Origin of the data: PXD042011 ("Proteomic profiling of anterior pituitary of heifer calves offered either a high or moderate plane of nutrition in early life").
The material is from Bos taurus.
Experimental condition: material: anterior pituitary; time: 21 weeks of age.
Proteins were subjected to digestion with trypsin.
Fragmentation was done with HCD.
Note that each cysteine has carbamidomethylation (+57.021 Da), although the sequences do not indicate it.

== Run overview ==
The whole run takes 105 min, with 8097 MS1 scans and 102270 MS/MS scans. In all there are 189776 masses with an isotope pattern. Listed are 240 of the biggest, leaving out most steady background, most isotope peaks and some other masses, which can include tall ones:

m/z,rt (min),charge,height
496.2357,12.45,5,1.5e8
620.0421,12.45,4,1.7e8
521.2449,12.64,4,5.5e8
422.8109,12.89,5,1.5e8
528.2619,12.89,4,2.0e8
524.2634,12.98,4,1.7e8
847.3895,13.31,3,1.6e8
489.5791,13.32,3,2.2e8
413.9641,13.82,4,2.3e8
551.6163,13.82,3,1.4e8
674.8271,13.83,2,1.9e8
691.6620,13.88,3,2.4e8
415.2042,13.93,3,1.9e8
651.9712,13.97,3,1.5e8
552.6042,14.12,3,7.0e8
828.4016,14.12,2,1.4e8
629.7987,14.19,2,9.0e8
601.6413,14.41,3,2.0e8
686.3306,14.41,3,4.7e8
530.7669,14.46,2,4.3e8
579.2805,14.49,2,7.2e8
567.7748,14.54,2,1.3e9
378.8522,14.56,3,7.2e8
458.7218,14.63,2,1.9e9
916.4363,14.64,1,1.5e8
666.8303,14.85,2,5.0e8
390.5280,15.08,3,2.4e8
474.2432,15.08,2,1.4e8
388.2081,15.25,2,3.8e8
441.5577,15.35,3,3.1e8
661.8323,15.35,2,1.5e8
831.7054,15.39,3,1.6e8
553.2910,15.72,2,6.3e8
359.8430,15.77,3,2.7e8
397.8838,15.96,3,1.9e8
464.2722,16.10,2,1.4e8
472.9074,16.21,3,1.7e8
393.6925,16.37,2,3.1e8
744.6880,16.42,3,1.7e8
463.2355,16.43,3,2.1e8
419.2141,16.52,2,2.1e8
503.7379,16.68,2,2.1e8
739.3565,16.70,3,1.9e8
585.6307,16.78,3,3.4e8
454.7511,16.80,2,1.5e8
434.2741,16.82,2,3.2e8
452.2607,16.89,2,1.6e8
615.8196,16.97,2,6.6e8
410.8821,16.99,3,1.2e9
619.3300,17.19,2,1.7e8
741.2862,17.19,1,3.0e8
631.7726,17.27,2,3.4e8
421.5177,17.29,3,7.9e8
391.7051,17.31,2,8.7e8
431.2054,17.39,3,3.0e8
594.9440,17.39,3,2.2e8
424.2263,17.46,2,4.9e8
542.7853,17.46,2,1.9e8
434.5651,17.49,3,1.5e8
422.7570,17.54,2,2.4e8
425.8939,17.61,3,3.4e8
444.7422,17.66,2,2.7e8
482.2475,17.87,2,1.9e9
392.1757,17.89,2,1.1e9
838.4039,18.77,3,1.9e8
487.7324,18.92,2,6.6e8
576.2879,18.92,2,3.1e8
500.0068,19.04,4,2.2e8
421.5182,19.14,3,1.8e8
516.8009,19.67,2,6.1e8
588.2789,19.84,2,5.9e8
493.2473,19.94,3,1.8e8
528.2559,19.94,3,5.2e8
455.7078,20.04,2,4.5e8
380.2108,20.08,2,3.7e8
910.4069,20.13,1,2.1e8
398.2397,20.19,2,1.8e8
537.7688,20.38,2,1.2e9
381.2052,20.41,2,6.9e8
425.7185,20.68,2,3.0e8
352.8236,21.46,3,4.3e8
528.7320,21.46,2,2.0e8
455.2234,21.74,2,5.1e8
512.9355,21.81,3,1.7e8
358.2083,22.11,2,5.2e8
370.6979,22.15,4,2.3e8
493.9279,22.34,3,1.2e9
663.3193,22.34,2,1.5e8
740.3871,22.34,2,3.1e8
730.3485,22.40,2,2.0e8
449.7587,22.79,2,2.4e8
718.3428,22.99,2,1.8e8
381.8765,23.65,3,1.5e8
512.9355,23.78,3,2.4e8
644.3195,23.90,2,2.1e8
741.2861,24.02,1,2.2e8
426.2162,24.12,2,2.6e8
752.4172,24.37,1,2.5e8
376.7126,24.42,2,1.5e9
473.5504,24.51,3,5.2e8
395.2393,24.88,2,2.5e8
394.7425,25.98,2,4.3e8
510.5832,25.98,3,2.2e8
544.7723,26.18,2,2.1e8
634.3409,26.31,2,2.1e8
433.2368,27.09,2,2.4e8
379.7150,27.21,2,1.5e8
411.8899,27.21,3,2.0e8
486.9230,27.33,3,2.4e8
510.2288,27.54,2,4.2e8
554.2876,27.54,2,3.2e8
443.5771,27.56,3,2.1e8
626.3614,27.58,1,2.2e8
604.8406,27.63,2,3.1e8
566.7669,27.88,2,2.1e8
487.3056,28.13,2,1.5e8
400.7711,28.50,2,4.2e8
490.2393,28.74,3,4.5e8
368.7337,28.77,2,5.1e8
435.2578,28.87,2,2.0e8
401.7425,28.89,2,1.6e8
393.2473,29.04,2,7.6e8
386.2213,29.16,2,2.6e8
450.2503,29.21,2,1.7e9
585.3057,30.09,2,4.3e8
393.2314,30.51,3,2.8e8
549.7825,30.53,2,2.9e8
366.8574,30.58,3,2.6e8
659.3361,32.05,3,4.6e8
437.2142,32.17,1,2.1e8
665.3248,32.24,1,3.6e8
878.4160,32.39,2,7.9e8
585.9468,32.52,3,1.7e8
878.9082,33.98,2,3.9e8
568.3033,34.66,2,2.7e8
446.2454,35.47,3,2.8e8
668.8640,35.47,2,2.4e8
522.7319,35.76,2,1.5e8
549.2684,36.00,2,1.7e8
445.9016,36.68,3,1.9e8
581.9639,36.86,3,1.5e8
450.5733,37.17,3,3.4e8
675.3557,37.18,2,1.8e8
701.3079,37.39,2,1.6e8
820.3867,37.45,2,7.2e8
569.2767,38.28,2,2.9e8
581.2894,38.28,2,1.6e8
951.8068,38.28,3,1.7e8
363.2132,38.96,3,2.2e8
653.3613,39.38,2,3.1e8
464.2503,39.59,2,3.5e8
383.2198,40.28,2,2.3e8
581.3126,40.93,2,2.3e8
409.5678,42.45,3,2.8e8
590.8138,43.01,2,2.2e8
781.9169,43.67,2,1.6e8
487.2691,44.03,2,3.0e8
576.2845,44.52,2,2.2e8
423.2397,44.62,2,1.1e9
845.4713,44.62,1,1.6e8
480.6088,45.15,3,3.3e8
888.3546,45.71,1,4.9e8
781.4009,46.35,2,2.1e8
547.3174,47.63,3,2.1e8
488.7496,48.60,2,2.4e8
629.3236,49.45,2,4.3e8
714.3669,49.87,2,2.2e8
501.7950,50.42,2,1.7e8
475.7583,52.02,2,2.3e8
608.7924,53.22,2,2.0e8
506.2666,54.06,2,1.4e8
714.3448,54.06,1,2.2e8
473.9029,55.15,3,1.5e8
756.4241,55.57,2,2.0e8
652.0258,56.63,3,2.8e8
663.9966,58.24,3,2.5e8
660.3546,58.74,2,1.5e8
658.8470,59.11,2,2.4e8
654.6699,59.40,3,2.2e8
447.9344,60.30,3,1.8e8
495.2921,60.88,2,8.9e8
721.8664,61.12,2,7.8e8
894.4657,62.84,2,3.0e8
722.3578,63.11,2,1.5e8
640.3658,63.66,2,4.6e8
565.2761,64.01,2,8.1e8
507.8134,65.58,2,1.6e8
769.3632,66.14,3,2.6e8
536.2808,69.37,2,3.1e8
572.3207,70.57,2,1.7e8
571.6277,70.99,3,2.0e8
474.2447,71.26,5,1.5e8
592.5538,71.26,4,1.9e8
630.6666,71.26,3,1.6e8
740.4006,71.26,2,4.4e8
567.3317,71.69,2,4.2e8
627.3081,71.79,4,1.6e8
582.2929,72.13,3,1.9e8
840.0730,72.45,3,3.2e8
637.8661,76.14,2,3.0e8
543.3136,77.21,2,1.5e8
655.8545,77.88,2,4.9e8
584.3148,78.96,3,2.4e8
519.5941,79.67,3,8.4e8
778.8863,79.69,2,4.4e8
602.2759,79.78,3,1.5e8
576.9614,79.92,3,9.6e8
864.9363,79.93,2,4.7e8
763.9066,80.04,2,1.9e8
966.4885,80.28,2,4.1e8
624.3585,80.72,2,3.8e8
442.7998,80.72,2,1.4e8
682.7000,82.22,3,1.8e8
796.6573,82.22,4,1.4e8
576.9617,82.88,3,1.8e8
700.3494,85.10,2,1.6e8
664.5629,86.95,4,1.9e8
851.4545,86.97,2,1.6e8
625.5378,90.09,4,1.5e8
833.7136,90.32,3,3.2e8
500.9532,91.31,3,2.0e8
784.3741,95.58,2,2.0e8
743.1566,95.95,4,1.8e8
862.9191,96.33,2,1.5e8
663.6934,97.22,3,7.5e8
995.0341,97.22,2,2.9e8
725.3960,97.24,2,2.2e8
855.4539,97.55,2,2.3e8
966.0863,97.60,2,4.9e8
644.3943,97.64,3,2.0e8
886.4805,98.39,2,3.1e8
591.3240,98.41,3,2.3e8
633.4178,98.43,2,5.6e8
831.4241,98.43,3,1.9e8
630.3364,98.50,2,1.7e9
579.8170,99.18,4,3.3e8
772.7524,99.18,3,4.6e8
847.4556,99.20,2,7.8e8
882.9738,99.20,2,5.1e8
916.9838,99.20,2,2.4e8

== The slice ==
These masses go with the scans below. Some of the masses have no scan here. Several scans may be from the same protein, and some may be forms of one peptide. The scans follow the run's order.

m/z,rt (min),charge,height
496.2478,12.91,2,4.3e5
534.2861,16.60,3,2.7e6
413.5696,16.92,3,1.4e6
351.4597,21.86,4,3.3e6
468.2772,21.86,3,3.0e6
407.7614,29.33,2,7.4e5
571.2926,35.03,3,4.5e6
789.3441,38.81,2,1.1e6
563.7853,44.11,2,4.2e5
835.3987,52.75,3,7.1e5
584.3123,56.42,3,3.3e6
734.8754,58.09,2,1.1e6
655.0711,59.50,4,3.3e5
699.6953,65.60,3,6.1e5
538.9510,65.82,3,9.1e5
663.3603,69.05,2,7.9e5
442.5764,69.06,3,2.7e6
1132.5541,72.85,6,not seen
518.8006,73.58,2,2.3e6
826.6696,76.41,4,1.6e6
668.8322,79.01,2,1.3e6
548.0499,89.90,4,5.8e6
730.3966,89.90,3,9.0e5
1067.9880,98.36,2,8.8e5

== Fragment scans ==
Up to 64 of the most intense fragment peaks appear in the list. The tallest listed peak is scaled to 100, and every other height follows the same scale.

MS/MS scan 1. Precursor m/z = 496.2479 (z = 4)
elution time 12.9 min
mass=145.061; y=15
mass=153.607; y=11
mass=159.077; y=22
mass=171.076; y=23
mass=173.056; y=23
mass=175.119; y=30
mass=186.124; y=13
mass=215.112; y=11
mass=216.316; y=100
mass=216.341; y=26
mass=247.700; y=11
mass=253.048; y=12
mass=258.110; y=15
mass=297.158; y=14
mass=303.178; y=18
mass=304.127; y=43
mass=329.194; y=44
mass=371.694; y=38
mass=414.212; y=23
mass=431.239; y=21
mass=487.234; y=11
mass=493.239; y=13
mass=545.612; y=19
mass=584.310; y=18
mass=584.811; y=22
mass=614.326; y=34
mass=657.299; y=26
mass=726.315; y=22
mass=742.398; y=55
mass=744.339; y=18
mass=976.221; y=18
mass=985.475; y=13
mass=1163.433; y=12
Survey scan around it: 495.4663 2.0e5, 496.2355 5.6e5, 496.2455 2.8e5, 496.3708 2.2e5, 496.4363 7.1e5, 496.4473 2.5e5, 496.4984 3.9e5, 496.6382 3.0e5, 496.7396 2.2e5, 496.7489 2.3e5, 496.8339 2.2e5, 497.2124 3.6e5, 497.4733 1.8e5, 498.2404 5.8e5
Interpreted peaks: 175.119: y1 +R; 329.194: y3 +PG; 614.326: y6 +PTS; 584.310: y11++; 414.212: b4; 657.299: b6 +QD; 744.339: b7 +S; 215.112: y2-NH3; 726.315: b7-H2O; 258.110: internal AGE; 297.158: internal PAQ; 584.811: y11++ iso1
Assignment: RAGEQDSAPAQEKPTSPGR (0.90)

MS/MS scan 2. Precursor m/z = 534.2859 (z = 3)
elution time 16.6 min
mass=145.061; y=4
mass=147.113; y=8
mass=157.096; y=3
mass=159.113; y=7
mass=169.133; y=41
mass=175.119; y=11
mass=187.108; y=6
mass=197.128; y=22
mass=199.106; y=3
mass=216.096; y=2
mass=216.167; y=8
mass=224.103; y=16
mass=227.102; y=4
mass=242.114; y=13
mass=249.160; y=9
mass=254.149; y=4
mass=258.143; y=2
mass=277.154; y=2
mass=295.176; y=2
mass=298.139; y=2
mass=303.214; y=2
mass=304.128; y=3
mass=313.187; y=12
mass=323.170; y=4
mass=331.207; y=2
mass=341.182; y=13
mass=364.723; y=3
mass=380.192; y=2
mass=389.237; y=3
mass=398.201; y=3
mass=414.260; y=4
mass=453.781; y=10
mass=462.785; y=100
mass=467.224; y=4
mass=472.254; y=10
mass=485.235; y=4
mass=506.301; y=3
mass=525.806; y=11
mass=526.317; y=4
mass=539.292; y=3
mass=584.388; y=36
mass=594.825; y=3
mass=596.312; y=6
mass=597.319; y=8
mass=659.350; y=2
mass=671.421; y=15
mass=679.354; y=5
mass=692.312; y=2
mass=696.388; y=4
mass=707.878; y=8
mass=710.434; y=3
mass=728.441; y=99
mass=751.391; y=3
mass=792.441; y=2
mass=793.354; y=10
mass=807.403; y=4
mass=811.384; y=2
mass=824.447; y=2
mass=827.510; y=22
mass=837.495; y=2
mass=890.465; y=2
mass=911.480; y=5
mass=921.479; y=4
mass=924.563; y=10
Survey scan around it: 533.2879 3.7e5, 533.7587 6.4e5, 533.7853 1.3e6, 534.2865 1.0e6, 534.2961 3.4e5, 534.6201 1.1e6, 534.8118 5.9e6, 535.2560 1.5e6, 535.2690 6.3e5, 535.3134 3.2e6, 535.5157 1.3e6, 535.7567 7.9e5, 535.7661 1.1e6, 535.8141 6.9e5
Interpreted peaks: 147.113: y1 +K; 594.825: y10++; 659.350: y11++ +E; 707.878: y12++ +P; 472.254: y12+++; 751.391: y13++ +S; 187.108: b2 +VS; 159.113: a2
Assignment: VSPEAVKKEEELDK (0.90)
Probably co-isolated: GSPVGSPALKR (2+), giving 145.061: b2; 175.119: y1; 242.114: b3; 303.214: y2; 341.182: b4; 398.201: b5; 485.235: b6; 584.388: y5; 671.421: y6; 728.441: y7; 827.510: y8; 924.563: y9

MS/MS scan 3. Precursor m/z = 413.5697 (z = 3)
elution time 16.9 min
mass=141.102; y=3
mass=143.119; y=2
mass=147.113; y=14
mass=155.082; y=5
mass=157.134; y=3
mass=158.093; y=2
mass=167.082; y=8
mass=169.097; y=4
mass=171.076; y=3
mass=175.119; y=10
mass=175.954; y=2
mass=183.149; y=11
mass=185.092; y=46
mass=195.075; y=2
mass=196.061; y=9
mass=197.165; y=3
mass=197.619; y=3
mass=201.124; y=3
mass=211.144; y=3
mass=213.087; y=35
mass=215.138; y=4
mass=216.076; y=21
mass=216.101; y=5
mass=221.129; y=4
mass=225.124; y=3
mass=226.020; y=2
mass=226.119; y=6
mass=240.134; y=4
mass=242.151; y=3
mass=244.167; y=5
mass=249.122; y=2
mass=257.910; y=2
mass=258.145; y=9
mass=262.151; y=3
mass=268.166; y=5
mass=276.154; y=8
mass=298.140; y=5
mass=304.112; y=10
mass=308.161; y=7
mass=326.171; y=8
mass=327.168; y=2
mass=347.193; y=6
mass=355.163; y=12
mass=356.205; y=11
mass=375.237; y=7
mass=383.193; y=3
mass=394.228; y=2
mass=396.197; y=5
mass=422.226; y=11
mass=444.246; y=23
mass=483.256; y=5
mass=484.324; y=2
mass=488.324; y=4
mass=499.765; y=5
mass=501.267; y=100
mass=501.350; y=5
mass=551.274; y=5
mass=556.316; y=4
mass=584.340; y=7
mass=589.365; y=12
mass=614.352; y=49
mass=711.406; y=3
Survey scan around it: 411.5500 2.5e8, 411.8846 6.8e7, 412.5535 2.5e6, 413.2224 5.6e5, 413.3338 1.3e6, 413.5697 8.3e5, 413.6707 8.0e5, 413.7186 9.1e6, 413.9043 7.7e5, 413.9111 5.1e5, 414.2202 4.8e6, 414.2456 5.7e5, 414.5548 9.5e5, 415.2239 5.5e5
Interpreted peaks: 175.119: y1 +R; 262.151: y2 +S; 375.237: y3 +I; 488.324: y4 +L; 589.365: y5 +T; 584.340: y10++; 422.226: b4; 551.274: b5 +E; 158.093: y1-NH3
Assignment: ARGHEVTLISR (0.90)

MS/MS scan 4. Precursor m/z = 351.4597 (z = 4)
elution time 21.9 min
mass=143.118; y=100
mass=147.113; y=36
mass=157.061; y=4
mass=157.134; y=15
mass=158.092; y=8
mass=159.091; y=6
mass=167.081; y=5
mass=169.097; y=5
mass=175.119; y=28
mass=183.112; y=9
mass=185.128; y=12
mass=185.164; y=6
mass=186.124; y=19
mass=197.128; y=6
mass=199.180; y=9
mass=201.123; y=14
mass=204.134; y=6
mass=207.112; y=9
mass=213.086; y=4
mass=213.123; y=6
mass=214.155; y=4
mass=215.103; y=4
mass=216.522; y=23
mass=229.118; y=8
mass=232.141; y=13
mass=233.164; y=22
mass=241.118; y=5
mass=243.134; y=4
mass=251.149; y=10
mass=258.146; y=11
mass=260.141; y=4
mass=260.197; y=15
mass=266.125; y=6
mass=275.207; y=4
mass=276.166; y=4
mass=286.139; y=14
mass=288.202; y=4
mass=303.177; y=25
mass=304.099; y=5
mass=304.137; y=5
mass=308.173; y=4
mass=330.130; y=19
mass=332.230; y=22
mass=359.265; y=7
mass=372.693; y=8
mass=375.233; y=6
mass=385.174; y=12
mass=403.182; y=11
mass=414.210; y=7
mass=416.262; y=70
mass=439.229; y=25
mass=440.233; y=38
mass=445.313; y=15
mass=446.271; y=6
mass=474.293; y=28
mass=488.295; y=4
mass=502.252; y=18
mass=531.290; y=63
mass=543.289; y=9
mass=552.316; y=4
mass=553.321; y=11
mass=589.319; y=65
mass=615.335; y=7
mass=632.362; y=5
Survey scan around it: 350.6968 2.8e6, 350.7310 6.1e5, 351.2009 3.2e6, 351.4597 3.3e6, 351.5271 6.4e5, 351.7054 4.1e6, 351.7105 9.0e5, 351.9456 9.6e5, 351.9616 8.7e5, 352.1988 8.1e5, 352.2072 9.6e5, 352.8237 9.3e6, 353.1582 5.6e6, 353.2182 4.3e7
Interpreted peaks: 147.113: y1 +K; 275.207: y2 +K; 332.230: y3 +G; 445.313: y4 +I; 266.125: b2 +HQ; 403.182: b3 +H; 502.252: b4 +V; 615.335: b5 +I; 308.173: b5++; 372.693: b6++ +E; 385.174: b3-H2O; 414.210: b7-H2O++
Assignment: HQHVIETLIGKK (0.99)

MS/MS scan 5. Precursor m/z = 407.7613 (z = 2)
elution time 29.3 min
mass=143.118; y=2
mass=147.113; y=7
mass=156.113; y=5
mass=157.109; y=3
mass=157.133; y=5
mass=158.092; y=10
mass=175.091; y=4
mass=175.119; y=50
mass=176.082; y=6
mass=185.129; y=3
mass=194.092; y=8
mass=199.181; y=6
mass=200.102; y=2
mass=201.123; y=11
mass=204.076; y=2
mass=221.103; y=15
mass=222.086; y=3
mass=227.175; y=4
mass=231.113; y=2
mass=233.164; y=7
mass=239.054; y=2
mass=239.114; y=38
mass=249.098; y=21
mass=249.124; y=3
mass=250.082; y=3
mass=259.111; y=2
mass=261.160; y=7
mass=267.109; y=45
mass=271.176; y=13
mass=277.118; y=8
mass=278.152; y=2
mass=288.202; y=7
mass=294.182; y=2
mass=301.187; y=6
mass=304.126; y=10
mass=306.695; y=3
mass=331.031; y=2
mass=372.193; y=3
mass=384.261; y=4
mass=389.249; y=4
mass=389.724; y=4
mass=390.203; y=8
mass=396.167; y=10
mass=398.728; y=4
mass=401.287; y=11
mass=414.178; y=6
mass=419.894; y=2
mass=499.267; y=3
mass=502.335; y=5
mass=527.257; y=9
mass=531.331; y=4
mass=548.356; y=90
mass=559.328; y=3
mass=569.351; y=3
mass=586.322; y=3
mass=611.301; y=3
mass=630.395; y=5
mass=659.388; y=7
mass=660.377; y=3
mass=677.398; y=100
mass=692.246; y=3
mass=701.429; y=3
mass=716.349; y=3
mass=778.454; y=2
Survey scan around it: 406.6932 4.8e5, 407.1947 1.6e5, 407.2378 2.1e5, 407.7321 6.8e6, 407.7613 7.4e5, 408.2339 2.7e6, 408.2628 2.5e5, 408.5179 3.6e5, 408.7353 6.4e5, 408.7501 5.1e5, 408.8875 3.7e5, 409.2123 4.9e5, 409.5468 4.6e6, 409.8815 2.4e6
Interpreted peaks: 175.119: y1 +R; 288.202: y2 +L; 401.287: y3 +L; 502.335: y4 +T; 630.395: y5 +Q; 701.429: y6 +A; 185.129: b2 +LA; 157.109: y1-H2O; 158.092: y1-NH3; 271.176: y2-NH3; 384.261: y3-NH3; 306.695: y5-H2O++; 157.133: a2
Assignment: LAQTLLR (0.99)

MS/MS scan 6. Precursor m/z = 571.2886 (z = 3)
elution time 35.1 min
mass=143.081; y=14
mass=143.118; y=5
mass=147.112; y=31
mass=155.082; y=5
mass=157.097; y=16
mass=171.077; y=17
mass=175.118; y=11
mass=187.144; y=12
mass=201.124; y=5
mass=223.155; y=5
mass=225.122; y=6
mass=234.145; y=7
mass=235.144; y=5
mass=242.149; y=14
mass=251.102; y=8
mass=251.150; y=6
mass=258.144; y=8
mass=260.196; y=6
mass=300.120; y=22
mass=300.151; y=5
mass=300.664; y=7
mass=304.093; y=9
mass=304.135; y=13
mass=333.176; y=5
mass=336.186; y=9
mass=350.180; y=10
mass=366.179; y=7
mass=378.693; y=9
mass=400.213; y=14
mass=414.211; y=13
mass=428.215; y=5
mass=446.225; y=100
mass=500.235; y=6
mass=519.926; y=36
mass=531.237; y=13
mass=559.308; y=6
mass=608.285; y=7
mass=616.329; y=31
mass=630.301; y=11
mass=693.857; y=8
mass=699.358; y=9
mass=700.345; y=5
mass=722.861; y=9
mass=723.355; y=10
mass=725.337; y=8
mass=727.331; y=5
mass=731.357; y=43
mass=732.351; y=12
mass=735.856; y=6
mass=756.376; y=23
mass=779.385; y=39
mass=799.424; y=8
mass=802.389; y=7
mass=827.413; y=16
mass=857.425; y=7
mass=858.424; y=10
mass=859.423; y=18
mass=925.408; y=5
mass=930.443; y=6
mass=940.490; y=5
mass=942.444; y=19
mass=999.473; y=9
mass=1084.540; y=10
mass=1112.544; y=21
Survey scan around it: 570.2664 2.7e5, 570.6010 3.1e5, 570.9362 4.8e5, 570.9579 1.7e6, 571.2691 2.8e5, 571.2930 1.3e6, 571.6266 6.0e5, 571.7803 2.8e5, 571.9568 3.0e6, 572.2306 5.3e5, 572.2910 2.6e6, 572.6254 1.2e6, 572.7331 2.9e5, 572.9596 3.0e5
Interpreted peaks: 175.118: y1 +R; 378.693: y6++; 857.425: y7 +T; 366.179: b3 +AFF; 699.358: b6 +IGY; 756.376: b7 +G; 608.285: y11-H2O++
Assignment: AFFIGYGVTLSM(+15.99)AYR (0.70); else something unlisted (0.30)

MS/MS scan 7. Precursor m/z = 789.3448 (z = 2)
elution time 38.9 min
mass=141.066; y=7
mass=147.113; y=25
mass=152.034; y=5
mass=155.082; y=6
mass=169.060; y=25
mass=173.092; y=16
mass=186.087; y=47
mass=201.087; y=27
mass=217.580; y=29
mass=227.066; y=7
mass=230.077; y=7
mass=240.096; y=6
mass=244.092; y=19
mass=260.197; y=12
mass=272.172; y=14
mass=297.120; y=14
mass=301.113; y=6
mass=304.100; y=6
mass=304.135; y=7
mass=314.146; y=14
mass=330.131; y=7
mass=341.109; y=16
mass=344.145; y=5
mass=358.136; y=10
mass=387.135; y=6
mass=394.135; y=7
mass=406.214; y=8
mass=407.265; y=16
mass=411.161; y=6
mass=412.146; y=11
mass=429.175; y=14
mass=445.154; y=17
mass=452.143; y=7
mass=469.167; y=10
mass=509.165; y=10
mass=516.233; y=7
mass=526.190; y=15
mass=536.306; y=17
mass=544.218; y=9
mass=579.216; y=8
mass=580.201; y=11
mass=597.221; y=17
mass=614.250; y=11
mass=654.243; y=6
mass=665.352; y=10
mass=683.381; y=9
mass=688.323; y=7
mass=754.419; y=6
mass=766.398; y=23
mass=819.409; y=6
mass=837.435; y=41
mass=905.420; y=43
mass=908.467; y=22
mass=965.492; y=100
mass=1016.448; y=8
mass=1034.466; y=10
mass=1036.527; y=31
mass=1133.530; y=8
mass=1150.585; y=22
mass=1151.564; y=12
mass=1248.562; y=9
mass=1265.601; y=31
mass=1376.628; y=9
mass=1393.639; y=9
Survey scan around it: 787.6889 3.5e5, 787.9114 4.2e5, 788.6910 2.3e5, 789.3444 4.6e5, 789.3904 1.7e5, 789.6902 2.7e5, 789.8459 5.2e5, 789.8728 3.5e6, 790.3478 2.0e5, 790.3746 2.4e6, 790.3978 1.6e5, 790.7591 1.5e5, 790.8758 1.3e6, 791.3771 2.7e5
Interpreted peaks: 147.113: y1 +K; 406.214: y3 +MQ; 905.420: y7; 1034.466: y8 +E; 1133.530: y9 +V; 1248.562: y10 +D; 201.087: b2 +AE; 330.131: b3 +E; 445.154: b4 +D; 544.218: b5 +V; 1016.448: y8-H2O; 173.092: a2; 516.233: a5
Assignment: AEEDVEPECIMQK (0.99)
Probably co-isolated: GQQDNAGAATEEFIK (2+), giving 186.087: b2; 260.197: y2; 314.146: b3; 407.265: y3; 429.175: b4; 536.306: y4; 614.250: b6; 665.352: y5; 766.398: y6; 837.435: y7; 908.467: y8; 965.492: y9; 1036.527: y10; 1265.601: y12

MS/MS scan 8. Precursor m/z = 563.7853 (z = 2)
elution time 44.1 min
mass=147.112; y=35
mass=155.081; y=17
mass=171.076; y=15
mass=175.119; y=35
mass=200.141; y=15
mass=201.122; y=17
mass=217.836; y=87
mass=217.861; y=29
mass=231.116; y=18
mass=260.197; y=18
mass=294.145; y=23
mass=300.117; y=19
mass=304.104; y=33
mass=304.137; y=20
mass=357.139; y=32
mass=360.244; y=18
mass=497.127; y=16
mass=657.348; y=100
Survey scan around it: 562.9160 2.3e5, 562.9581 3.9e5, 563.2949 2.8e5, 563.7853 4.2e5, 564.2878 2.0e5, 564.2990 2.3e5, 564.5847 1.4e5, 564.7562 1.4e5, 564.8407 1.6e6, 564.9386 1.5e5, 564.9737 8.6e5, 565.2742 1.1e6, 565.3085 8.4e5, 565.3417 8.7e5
Interpreted peaks: 175.119: y1 +R; 657.348: y6; 155.081: b2 +GP; 357.139: b4 +SD; 300.117: internal PSD
Assignment: GPSDLPGAAWR (0.80); else something unlisted (0.20)

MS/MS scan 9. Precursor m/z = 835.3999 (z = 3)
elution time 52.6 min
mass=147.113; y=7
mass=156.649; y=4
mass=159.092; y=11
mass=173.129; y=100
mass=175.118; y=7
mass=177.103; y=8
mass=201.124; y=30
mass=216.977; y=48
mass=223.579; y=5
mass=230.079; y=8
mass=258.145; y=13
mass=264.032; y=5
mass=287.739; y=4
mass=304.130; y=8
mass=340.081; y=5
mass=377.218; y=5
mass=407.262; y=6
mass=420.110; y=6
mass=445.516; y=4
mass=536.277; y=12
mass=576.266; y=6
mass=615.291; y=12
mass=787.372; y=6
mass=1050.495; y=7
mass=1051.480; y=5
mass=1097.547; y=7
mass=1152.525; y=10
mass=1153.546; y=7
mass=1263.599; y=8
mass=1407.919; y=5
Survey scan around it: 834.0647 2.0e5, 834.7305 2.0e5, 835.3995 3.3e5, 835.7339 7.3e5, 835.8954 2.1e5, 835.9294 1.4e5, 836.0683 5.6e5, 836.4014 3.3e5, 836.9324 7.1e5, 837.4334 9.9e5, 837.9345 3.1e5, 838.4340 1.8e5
Interpreted peaks: 147.113: y1 +K; 536.277: y4 +PYE; 787.372: y6 +HN; 1263.599: y10; 1050.495: y18++; 1152.525: y20++ +GF; 201.124: b2 +TV; 258.145: b3 +G; 173.129: a2
Assignment: TVGFGTNNAEHIAYLEHNPYEK (0.90)

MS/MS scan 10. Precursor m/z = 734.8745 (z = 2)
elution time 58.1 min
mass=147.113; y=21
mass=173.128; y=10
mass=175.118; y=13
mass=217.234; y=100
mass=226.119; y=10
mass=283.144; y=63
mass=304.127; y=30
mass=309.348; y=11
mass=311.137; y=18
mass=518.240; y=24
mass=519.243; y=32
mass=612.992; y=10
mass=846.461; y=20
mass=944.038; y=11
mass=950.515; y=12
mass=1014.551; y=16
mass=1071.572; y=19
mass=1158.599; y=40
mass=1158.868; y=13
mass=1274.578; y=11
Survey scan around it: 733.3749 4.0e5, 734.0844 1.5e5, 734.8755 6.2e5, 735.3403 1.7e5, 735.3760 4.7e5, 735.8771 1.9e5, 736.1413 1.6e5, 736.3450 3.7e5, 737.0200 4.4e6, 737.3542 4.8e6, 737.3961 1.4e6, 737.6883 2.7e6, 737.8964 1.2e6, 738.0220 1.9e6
Interpreted peaks: 175.118: y1 +R; 519.243: y4 +ENT; 846.461: y7 +ITL; 1014.551: y9 +PA; 1071.572: y10 +G; 1158.599: y11 +S; 311.137: b2 +YF; 283.144: a2
Assignment: YFSGPAITLENTR (0.99)

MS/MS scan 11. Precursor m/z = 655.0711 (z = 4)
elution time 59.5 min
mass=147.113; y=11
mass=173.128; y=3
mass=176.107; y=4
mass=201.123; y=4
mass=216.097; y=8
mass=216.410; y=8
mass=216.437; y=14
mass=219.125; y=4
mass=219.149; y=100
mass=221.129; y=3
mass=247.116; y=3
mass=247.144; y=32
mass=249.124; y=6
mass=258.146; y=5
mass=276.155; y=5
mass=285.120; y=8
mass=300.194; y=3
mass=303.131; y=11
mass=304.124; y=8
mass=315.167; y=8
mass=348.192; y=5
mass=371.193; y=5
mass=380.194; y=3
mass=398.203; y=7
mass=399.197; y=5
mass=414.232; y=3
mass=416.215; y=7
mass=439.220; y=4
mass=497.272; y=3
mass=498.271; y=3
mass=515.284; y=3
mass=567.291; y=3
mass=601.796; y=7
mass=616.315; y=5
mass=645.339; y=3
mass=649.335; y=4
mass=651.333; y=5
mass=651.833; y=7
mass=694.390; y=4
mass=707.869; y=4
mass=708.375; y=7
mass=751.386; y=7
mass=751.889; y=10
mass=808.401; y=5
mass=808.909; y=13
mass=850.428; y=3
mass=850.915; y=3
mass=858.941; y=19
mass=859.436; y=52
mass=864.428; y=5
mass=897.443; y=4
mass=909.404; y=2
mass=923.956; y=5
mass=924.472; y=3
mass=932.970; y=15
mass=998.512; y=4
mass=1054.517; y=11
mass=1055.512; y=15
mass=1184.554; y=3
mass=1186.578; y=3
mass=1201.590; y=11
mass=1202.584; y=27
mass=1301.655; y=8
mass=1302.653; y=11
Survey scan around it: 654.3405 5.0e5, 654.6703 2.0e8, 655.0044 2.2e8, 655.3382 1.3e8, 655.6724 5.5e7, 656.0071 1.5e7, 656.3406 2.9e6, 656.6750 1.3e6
Interpreted peaks: 147.113: y1 +K; 276.155: y2 +E; 1302.653: y11; 651.833: y11++; 751.889: y13++ +EA; 859.436: y15++ +SQ; 1186.578: y22++; 258.146: y2-H2O; 850.428: y15-H2O++; 850.915: y15-NH3++; 216.097: a3
Assignment: GGEPAARMGASQEAVCNEIINIAEK as its M+2 isotope (0.25); else something unlisted (0.75)

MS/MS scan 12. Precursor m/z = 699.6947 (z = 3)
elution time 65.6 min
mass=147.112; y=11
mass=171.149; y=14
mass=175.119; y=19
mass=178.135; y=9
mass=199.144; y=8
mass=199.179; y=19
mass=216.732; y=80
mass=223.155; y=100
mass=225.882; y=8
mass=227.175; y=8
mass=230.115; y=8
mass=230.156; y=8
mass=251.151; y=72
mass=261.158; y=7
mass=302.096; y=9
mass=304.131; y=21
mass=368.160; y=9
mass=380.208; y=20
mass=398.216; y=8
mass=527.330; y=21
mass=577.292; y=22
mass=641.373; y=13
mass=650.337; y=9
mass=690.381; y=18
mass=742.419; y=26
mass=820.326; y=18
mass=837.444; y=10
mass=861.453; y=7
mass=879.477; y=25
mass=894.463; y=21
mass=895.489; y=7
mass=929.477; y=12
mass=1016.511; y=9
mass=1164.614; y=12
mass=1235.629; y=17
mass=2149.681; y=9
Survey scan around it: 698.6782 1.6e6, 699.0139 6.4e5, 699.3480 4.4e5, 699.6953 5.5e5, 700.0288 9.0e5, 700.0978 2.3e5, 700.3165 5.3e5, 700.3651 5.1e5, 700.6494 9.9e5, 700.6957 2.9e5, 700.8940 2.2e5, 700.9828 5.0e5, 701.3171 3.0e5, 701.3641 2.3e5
Interpreted peaks: 175.119: y1 +R; 527.330: y5; 641.373: y6 +N; 742.419: y7 +T; 879.477: y8 +H; 1164.614: y11 +DGI; 251.151: b2 +HI; 398.216: b3 +F; 380.208: b3-H2O; 223.155: a2; 261.158: internal IF; 368.160: internal FYG
Assignment: HIFYGMIADGIHTNPAALR (0.99)
Probably co-isolated: KFDGPCDPCQGFLSDLSR (3+), giving 577.292: y5; 690.381: y6; 820.326: b7; 837.444: y7; 894.463: y8

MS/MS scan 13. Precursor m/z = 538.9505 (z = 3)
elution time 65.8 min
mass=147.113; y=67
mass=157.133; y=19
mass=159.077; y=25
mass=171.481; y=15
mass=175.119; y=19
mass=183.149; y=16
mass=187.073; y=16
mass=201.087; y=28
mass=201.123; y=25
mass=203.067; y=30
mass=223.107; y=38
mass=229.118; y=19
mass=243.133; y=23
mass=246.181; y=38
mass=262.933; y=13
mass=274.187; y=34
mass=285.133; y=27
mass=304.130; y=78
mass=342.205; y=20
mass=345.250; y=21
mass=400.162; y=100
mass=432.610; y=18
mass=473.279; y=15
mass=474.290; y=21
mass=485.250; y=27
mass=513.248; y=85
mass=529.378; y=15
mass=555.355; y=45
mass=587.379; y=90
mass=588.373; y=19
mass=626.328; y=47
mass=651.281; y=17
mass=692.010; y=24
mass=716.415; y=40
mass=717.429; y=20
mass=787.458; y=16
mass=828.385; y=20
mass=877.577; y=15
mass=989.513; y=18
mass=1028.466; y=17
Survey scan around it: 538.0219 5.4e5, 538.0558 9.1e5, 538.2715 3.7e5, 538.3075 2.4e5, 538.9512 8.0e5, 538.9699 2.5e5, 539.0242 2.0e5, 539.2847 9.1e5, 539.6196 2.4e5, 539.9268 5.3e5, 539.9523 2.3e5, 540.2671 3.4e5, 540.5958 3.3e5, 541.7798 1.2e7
Interpreted peaks: 147.113: y1 +K; 246.181: y2 +V; 345.250: y3 +V; 474.290: y4 +E; 587.379: y5 +I; 716.415: y6 +E; 787.458: y7 +A; 989.513: y9 +SD; 285.133: b2 +FH; 400.162: b3 +D; 513.248: b4 +I; 626.328: b5 +I; 828.385: b7 +SD; 1028.466: b9 +AE; 485.250: a4; 159.077: internal DA-CO; 187.073: internal DA; 201.087: internal AE; 201.123: internal IS; 203.067: internal SD; 229.118: internal DI; 243.133: internal EI; 342.205: internal DII
Assignment: FHDIISDAEIEVVK (0.99)

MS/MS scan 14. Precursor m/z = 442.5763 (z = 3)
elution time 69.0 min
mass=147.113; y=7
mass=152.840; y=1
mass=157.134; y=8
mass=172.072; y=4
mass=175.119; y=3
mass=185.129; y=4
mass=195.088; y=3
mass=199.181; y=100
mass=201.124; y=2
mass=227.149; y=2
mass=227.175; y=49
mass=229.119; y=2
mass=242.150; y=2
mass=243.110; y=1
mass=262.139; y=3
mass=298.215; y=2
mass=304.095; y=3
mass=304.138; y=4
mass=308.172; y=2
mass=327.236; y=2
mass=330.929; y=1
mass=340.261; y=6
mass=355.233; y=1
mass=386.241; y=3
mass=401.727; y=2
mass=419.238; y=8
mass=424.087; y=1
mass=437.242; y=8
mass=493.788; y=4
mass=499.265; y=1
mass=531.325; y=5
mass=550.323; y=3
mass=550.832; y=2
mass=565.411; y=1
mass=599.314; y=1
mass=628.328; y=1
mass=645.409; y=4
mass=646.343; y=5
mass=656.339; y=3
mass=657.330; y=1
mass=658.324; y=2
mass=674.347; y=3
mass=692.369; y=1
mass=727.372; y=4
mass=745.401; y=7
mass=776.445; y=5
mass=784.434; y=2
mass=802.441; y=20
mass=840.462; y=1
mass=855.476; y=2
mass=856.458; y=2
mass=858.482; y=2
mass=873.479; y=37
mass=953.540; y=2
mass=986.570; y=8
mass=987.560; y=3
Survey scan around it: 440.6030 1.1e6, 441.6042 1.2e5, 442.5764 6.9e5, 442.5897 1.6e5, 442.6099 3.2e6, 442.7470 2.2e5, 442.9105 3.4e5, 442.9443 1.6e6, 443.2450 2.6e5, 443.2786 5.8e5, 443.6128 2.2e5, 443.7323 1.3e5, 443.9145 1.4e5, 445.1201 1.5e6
Interpreted peaks: 175.119: y1 +R; 419.238: y3 +PF; 645.409: y5 +LL; 776.445: y6 +M; 172.072: b3 +GGG; 243.110: b4 +A
Assignment: GGGAIGHMLLPFR (0.90)
Probably co-isolated: LLLLAGVDRLDK (3+), giving 147.113: y1; 227.175: b2; 262.139: y2; 340.261: b3; 531.325: y4; 802.441: y7; 873.479: y8; 986.570: y9

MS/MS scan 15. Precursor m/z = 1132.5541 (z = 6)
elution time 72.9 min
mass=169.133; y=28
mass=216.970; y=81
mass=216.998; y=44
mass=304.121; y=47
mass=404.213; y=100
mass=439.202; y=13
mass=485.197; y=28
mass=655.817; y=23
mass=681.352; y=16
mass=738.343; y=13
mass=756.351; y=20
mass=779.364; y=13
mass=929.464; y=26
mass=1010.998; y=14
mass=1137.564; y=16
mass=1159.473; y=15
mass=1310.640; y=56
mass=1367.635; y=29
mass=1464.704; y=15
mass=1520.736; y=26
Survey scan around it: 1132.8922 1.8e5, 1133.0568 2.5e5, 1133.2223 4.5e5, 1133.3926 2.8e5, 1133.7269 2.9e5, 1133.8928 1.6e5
Interpreted peaks: none
Assignment: unknown

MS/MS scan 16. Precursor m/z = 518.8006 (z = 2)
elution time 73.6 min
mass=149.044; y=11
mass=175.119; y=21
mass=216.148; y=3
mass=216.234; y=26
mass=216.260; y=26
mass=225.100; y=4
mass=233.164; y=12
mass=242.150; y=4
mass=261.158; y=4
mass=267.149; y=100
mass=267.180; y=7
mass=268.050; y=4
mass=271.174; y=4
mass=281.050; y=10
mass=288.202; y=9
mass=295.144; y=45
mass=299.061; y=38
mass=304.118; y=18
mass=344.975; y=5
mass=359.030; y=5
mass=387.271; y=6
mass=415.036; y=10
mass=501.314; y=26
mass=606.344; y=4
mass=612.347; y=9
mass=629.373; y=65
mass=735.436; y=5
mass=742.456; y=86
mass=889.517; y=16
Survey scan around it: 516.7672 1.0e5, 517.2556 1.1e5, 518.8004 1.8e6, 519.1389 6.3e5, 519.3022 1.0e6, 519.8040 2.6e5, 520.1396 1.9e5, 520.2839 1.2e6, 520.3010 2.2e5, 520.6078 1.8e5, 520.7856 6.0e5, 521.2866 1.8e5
Interpreted peaks: 175.119: y1 +R; 288.202: y2 +L; 387.271: y3 +V; 501.314: y4 +N; 629.373: y5 +Q; 742.456: y6 +I; 889.517: y7 +F; 295.144: b2 +FF; 271.174: y2-NH3; 612.347: y5-NH3; 267.149: a2; 233.164: internal FI-CO; 242.150: internal IQ; 261.158: internal FI
Assignment: FFIQNVLR (0.99)

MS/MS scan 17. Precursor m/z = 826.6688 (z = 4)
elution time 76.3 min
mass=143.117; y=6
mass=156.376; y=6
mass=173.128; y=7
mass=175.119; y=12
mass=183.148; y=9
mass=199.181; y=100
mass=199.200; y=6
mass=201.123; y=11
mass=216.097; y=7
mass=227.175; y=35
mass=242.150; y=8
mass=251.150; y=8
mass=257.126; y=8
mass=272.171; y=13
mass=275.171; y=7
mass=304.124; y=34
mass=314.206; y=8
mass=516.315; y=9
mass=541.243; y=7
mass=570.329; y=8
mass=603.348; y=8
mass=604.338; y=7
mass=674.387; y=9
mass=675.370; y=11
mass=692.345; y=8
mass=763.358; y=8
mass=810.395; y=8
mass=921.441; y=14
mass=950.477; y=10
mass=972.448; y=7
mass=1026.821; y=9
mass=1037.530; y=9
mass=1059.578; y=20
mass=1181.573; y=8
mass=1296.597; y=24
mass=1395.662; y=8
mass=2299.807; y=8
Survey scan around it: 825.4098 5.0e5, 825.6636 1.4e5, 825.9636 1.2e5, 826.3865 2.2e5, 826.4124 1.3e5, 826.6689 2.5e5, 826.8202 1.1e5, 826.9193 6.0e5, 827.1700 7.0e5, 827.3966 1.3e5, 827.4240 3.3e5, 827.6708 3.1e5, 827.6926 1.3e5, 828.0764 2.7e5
Interpreted peaks: 516.315: y5; 603.348: y6 +S; 674.387: y7 +A; 950.477: y9 +FE; 1037.530: y10 +S; 1181.573: y12 +GS; 1296.597: y13 +D; 1395.662: y14 +V; 921.441: y18++; 227.175: b2 +LI; 314.206: b3 +S; 199.181: a2; 173.128: internal IS-CO; 201.123: internal IS; 216.097: internal SQ
Assignment: LISQTGPVHAPIFTMSVEVDGSSFEASGPSKK (0.90)

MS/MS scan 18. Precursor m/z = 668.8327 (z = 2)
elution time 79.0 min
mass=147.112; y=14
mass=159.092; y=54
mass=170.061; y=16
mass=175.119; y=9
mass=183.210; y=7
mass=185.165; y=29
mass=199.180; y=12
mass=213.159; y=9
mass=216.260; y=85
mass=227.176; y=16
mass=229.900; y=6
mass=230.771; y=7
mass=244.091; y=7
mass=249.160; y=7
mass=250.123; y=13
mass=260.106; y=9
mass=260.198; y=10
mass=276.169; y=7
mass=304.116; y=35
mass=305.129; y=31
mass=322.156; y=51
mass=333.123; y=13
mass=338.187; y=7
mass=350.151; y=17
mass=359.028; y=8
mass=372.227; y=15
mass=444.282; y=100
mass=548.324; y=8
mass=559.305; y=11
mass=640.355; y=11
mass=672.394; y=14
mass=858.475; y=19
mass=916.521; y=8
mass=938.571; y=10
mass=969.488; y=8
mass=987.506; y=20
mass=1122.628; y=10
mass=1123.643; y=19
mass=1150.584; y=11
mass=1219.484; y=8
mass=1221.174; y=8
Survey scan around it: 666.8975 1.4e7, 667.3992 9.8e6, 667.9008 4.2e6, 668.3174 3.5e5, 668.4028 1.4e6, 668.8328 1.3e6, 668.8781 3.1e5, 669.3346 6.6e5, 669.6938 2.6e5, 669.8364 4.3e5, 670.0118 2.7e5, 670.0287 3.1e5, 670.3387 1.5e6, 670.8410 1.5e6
Interpreted peaks: 147.112: y1 +K; 260.198: y2 +I; 444.282: y4 +PS; 559.305: y5 +D; 672.394: y6 +L; 858.475: y7 +W; 987.506: y8 +E; 1150.584: y9 +Y; 350.151: b2 +WY; 969.488: y8-H2O; 322.156: a2; 159.092: imm(W)
Assignment: WYEWLDPSIK (0.99)

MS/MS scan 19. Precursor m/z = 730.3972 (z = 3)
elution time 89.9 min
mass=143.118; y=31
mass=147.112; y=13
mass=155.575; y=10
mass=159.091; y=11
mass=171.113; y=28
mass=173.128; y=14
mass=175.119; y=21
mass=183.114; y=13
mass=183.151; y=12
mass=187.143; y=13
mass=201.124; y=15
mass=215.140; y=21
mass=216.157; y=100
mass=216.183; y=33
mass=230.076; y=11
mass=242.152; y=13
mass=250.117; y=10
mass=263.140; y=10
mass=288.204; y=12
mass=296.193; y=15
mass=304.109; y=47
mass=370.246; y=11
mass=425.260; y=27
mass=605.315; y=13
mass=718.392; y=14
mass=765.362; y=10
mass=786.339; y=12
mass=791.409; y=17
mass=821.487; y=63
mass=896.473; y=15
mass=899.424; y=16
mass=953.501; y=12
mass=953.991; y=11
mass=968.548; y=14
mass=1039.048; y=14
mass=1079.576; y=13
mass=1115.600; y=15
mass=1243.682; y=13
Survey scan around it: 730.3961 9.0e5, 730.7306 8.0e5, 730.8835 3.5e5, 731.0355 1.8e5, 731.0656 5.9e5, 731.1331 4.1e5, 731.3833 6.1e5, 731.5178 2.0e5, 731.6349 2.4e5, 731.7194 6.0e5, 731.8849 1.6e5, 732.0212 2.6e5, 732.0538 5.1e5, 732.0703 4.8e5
Interpreted peaks: 175.119: y1 +R; 288.204: y2 +I; 425.260: y3 +H; 821.487: y6 +PWI; 968.548: y7 +F; 1115.600: y8 +F; 1243.682: y9 +Q; 791.409: y13++; 896.473: y15++ +PI; 953.501: y17++ +GG; 171.113: b2 +LG; 143.118: a2; 159.091: imm(W)
Assignment: LGLGGPIGSGHQFFPWIHIR (0.99)

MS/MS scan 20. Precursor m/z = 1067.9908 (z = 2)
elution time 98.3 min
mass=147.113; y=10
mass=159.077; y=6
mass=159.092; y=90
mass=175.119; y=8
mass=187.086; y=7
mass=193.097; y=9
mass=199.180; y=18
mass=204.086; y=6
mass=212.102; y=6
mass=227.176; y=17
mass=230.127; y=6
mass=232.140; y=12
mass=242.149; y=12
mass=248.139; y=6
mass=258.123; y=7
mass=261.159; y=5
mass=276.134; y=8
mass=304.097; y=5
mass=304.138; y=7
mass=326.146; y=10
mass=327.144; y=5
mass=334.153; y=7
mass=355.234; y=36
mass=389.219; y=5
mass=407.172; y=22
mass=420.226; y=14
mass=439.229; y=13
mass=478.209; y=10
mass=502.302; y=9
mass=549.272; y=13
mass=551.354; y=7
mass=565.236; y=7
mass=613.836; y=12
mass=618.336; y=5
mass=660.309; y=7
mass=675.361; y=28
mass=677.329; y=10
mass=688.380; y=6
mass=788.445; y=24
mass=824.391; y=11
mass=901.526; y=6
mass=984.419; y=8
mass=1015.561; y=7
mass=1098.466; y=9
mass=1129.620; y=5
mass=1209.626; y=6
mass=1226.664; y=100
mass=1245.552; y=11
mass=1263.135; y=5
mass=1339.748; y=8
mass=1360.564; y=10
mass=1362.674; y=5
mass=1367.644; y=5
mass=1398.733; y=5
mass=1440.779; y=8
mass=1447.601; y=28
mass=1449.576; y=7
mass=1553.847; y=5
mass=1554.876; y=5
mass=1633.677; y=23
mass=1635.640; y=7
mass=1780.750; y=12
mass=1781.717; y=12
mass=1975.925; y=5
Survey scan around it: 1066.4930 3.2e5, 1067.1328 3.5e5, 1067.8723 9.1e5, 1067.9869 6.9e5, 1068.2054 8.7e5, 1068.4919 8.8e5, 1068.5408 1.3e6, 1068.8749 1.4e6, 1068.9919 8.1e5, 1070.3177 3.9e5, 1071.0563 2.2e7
Interpreted peaks: 147.113: y1 +K; 420.226: y3 +CL; 549.272: y4 +E; 677.329: y5 +Q; 824.391: y6 +F; 984.419: y7 +C; 1098.466: y8 +N; 1245.552: y9 +F; 1360.564: y10 +D; 1447.601: y11 +S; 1633.677: y12 +W; 1780.750: y13 +F; 227.176: b2 +IL; 355.234: b3 +Q; 502.302: b4 +F; 688.380: b5 +W; 660.309: y5-NH3; 199.180: a2; 242.149: internal LQ; 248.139: internal QF-CO; 276.134: internal QF; 334.153: internal FW; 389.219: internal LQF; 159.092: imm(W)
Assignment: ILQFWSDFNCFQECLK (0.99)
Probably co-isolated: GYWASLDASTQTTHELTIPNNLIGCIIGR (3+), giving 175.119: y1; 232.140: y2; 407.172: b3; 478.209: b4; 565.236: b5; 618.336: y5; 675.361: y6; 788.445: y7; 901.526: y8; 1129.620: y10; 1226.664: y11; 1339.748: y12; 1975.925: b18

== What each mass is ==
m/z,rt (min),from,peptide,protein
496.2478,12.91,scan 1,RAGEQDSAPAQEKPTSPGR,SORBS1
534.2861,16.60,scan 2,VSPEAVKKEEELDK,PPM1A
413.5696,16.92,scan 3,ARGHEVTLISR,SDR39U1
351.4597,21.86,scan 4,HQHVIETLIGKK,CCT5
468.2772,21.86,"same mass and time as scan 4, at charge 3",HQHVIETLIGKK,CCT5
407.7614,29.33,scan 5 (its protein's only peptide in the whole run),LAQTLLR,IKBKE (rests on one peptide)
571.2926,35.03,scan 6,AFFIGYGVTLSM(+15.99)AYR (uncertain),"MGST1, if the peptide is right"
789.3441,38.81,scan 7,AEEDVEPECIMQK,DBNL
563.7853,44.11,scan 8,GPSDLPGAAWR (uncertain),"STBD1, if the peptide is right"
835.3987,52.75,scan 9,TVGFGTNNAEHIAYLEHNPYEK,CDC5L
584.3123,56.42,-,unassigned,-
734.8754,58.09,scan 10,YFSGPAITLENTR,UBE4B
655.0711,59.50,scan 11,GGEPAARMGASQEAVCNEIINIAEK as its M+2 isotope (only a guess),"SORBS1, if the peptide is right"
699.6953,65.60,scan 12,HIFYGMIADGIHTNPAALR,AMDHD2
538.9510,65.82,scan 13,FHDIISDAEIEVVK,P4HA1
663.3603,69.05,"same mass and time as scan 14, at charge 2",GGGAIGHMLLPFR,SDR39U1
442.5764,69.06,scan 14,GGGAIGHMLLPFR,SDR39U1
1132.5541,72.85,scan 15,unassigned,-
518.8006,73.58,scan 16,FFIQNVLR,IARS1
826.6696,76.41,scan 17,LISQTGPVHAPIFTMSVEVDGSSFEASGPSKK,ILF3
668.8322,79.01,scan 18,WYEWLDPSIK,CDC5L
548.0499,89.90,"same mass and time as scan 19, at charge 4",LGLGGPIGSGHQFFPWIHIR,SDR39U1
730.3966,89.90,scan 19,LGLGGPIGSGHQFFPWIHIR,SDR39U1
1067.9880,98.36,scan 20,ILQFWSDFNCFQECLK,IARS1

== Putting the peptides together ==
- Scans 3, 14 and 19: 3 peptides of Epimerase family protein SDR39U1 (SDR39U1, Q17QH8). These scans cover residues 22-32 and 164-196 of its 294 residues.
- Scans 9 and 18: 2 peptides of Cell division cycle 5-like protein (CDC5L, Q2KJC1). These scans cover residues 50-59 and 602-623 of its 802 residues.
- Scans 16 and 20: 2 peptides of Isoleucine--tRNA ligase, cytoplasmic (IARS1, A0AAA9TK25). These scans cover residues 34-49 and 678-685 of its 1278 residues.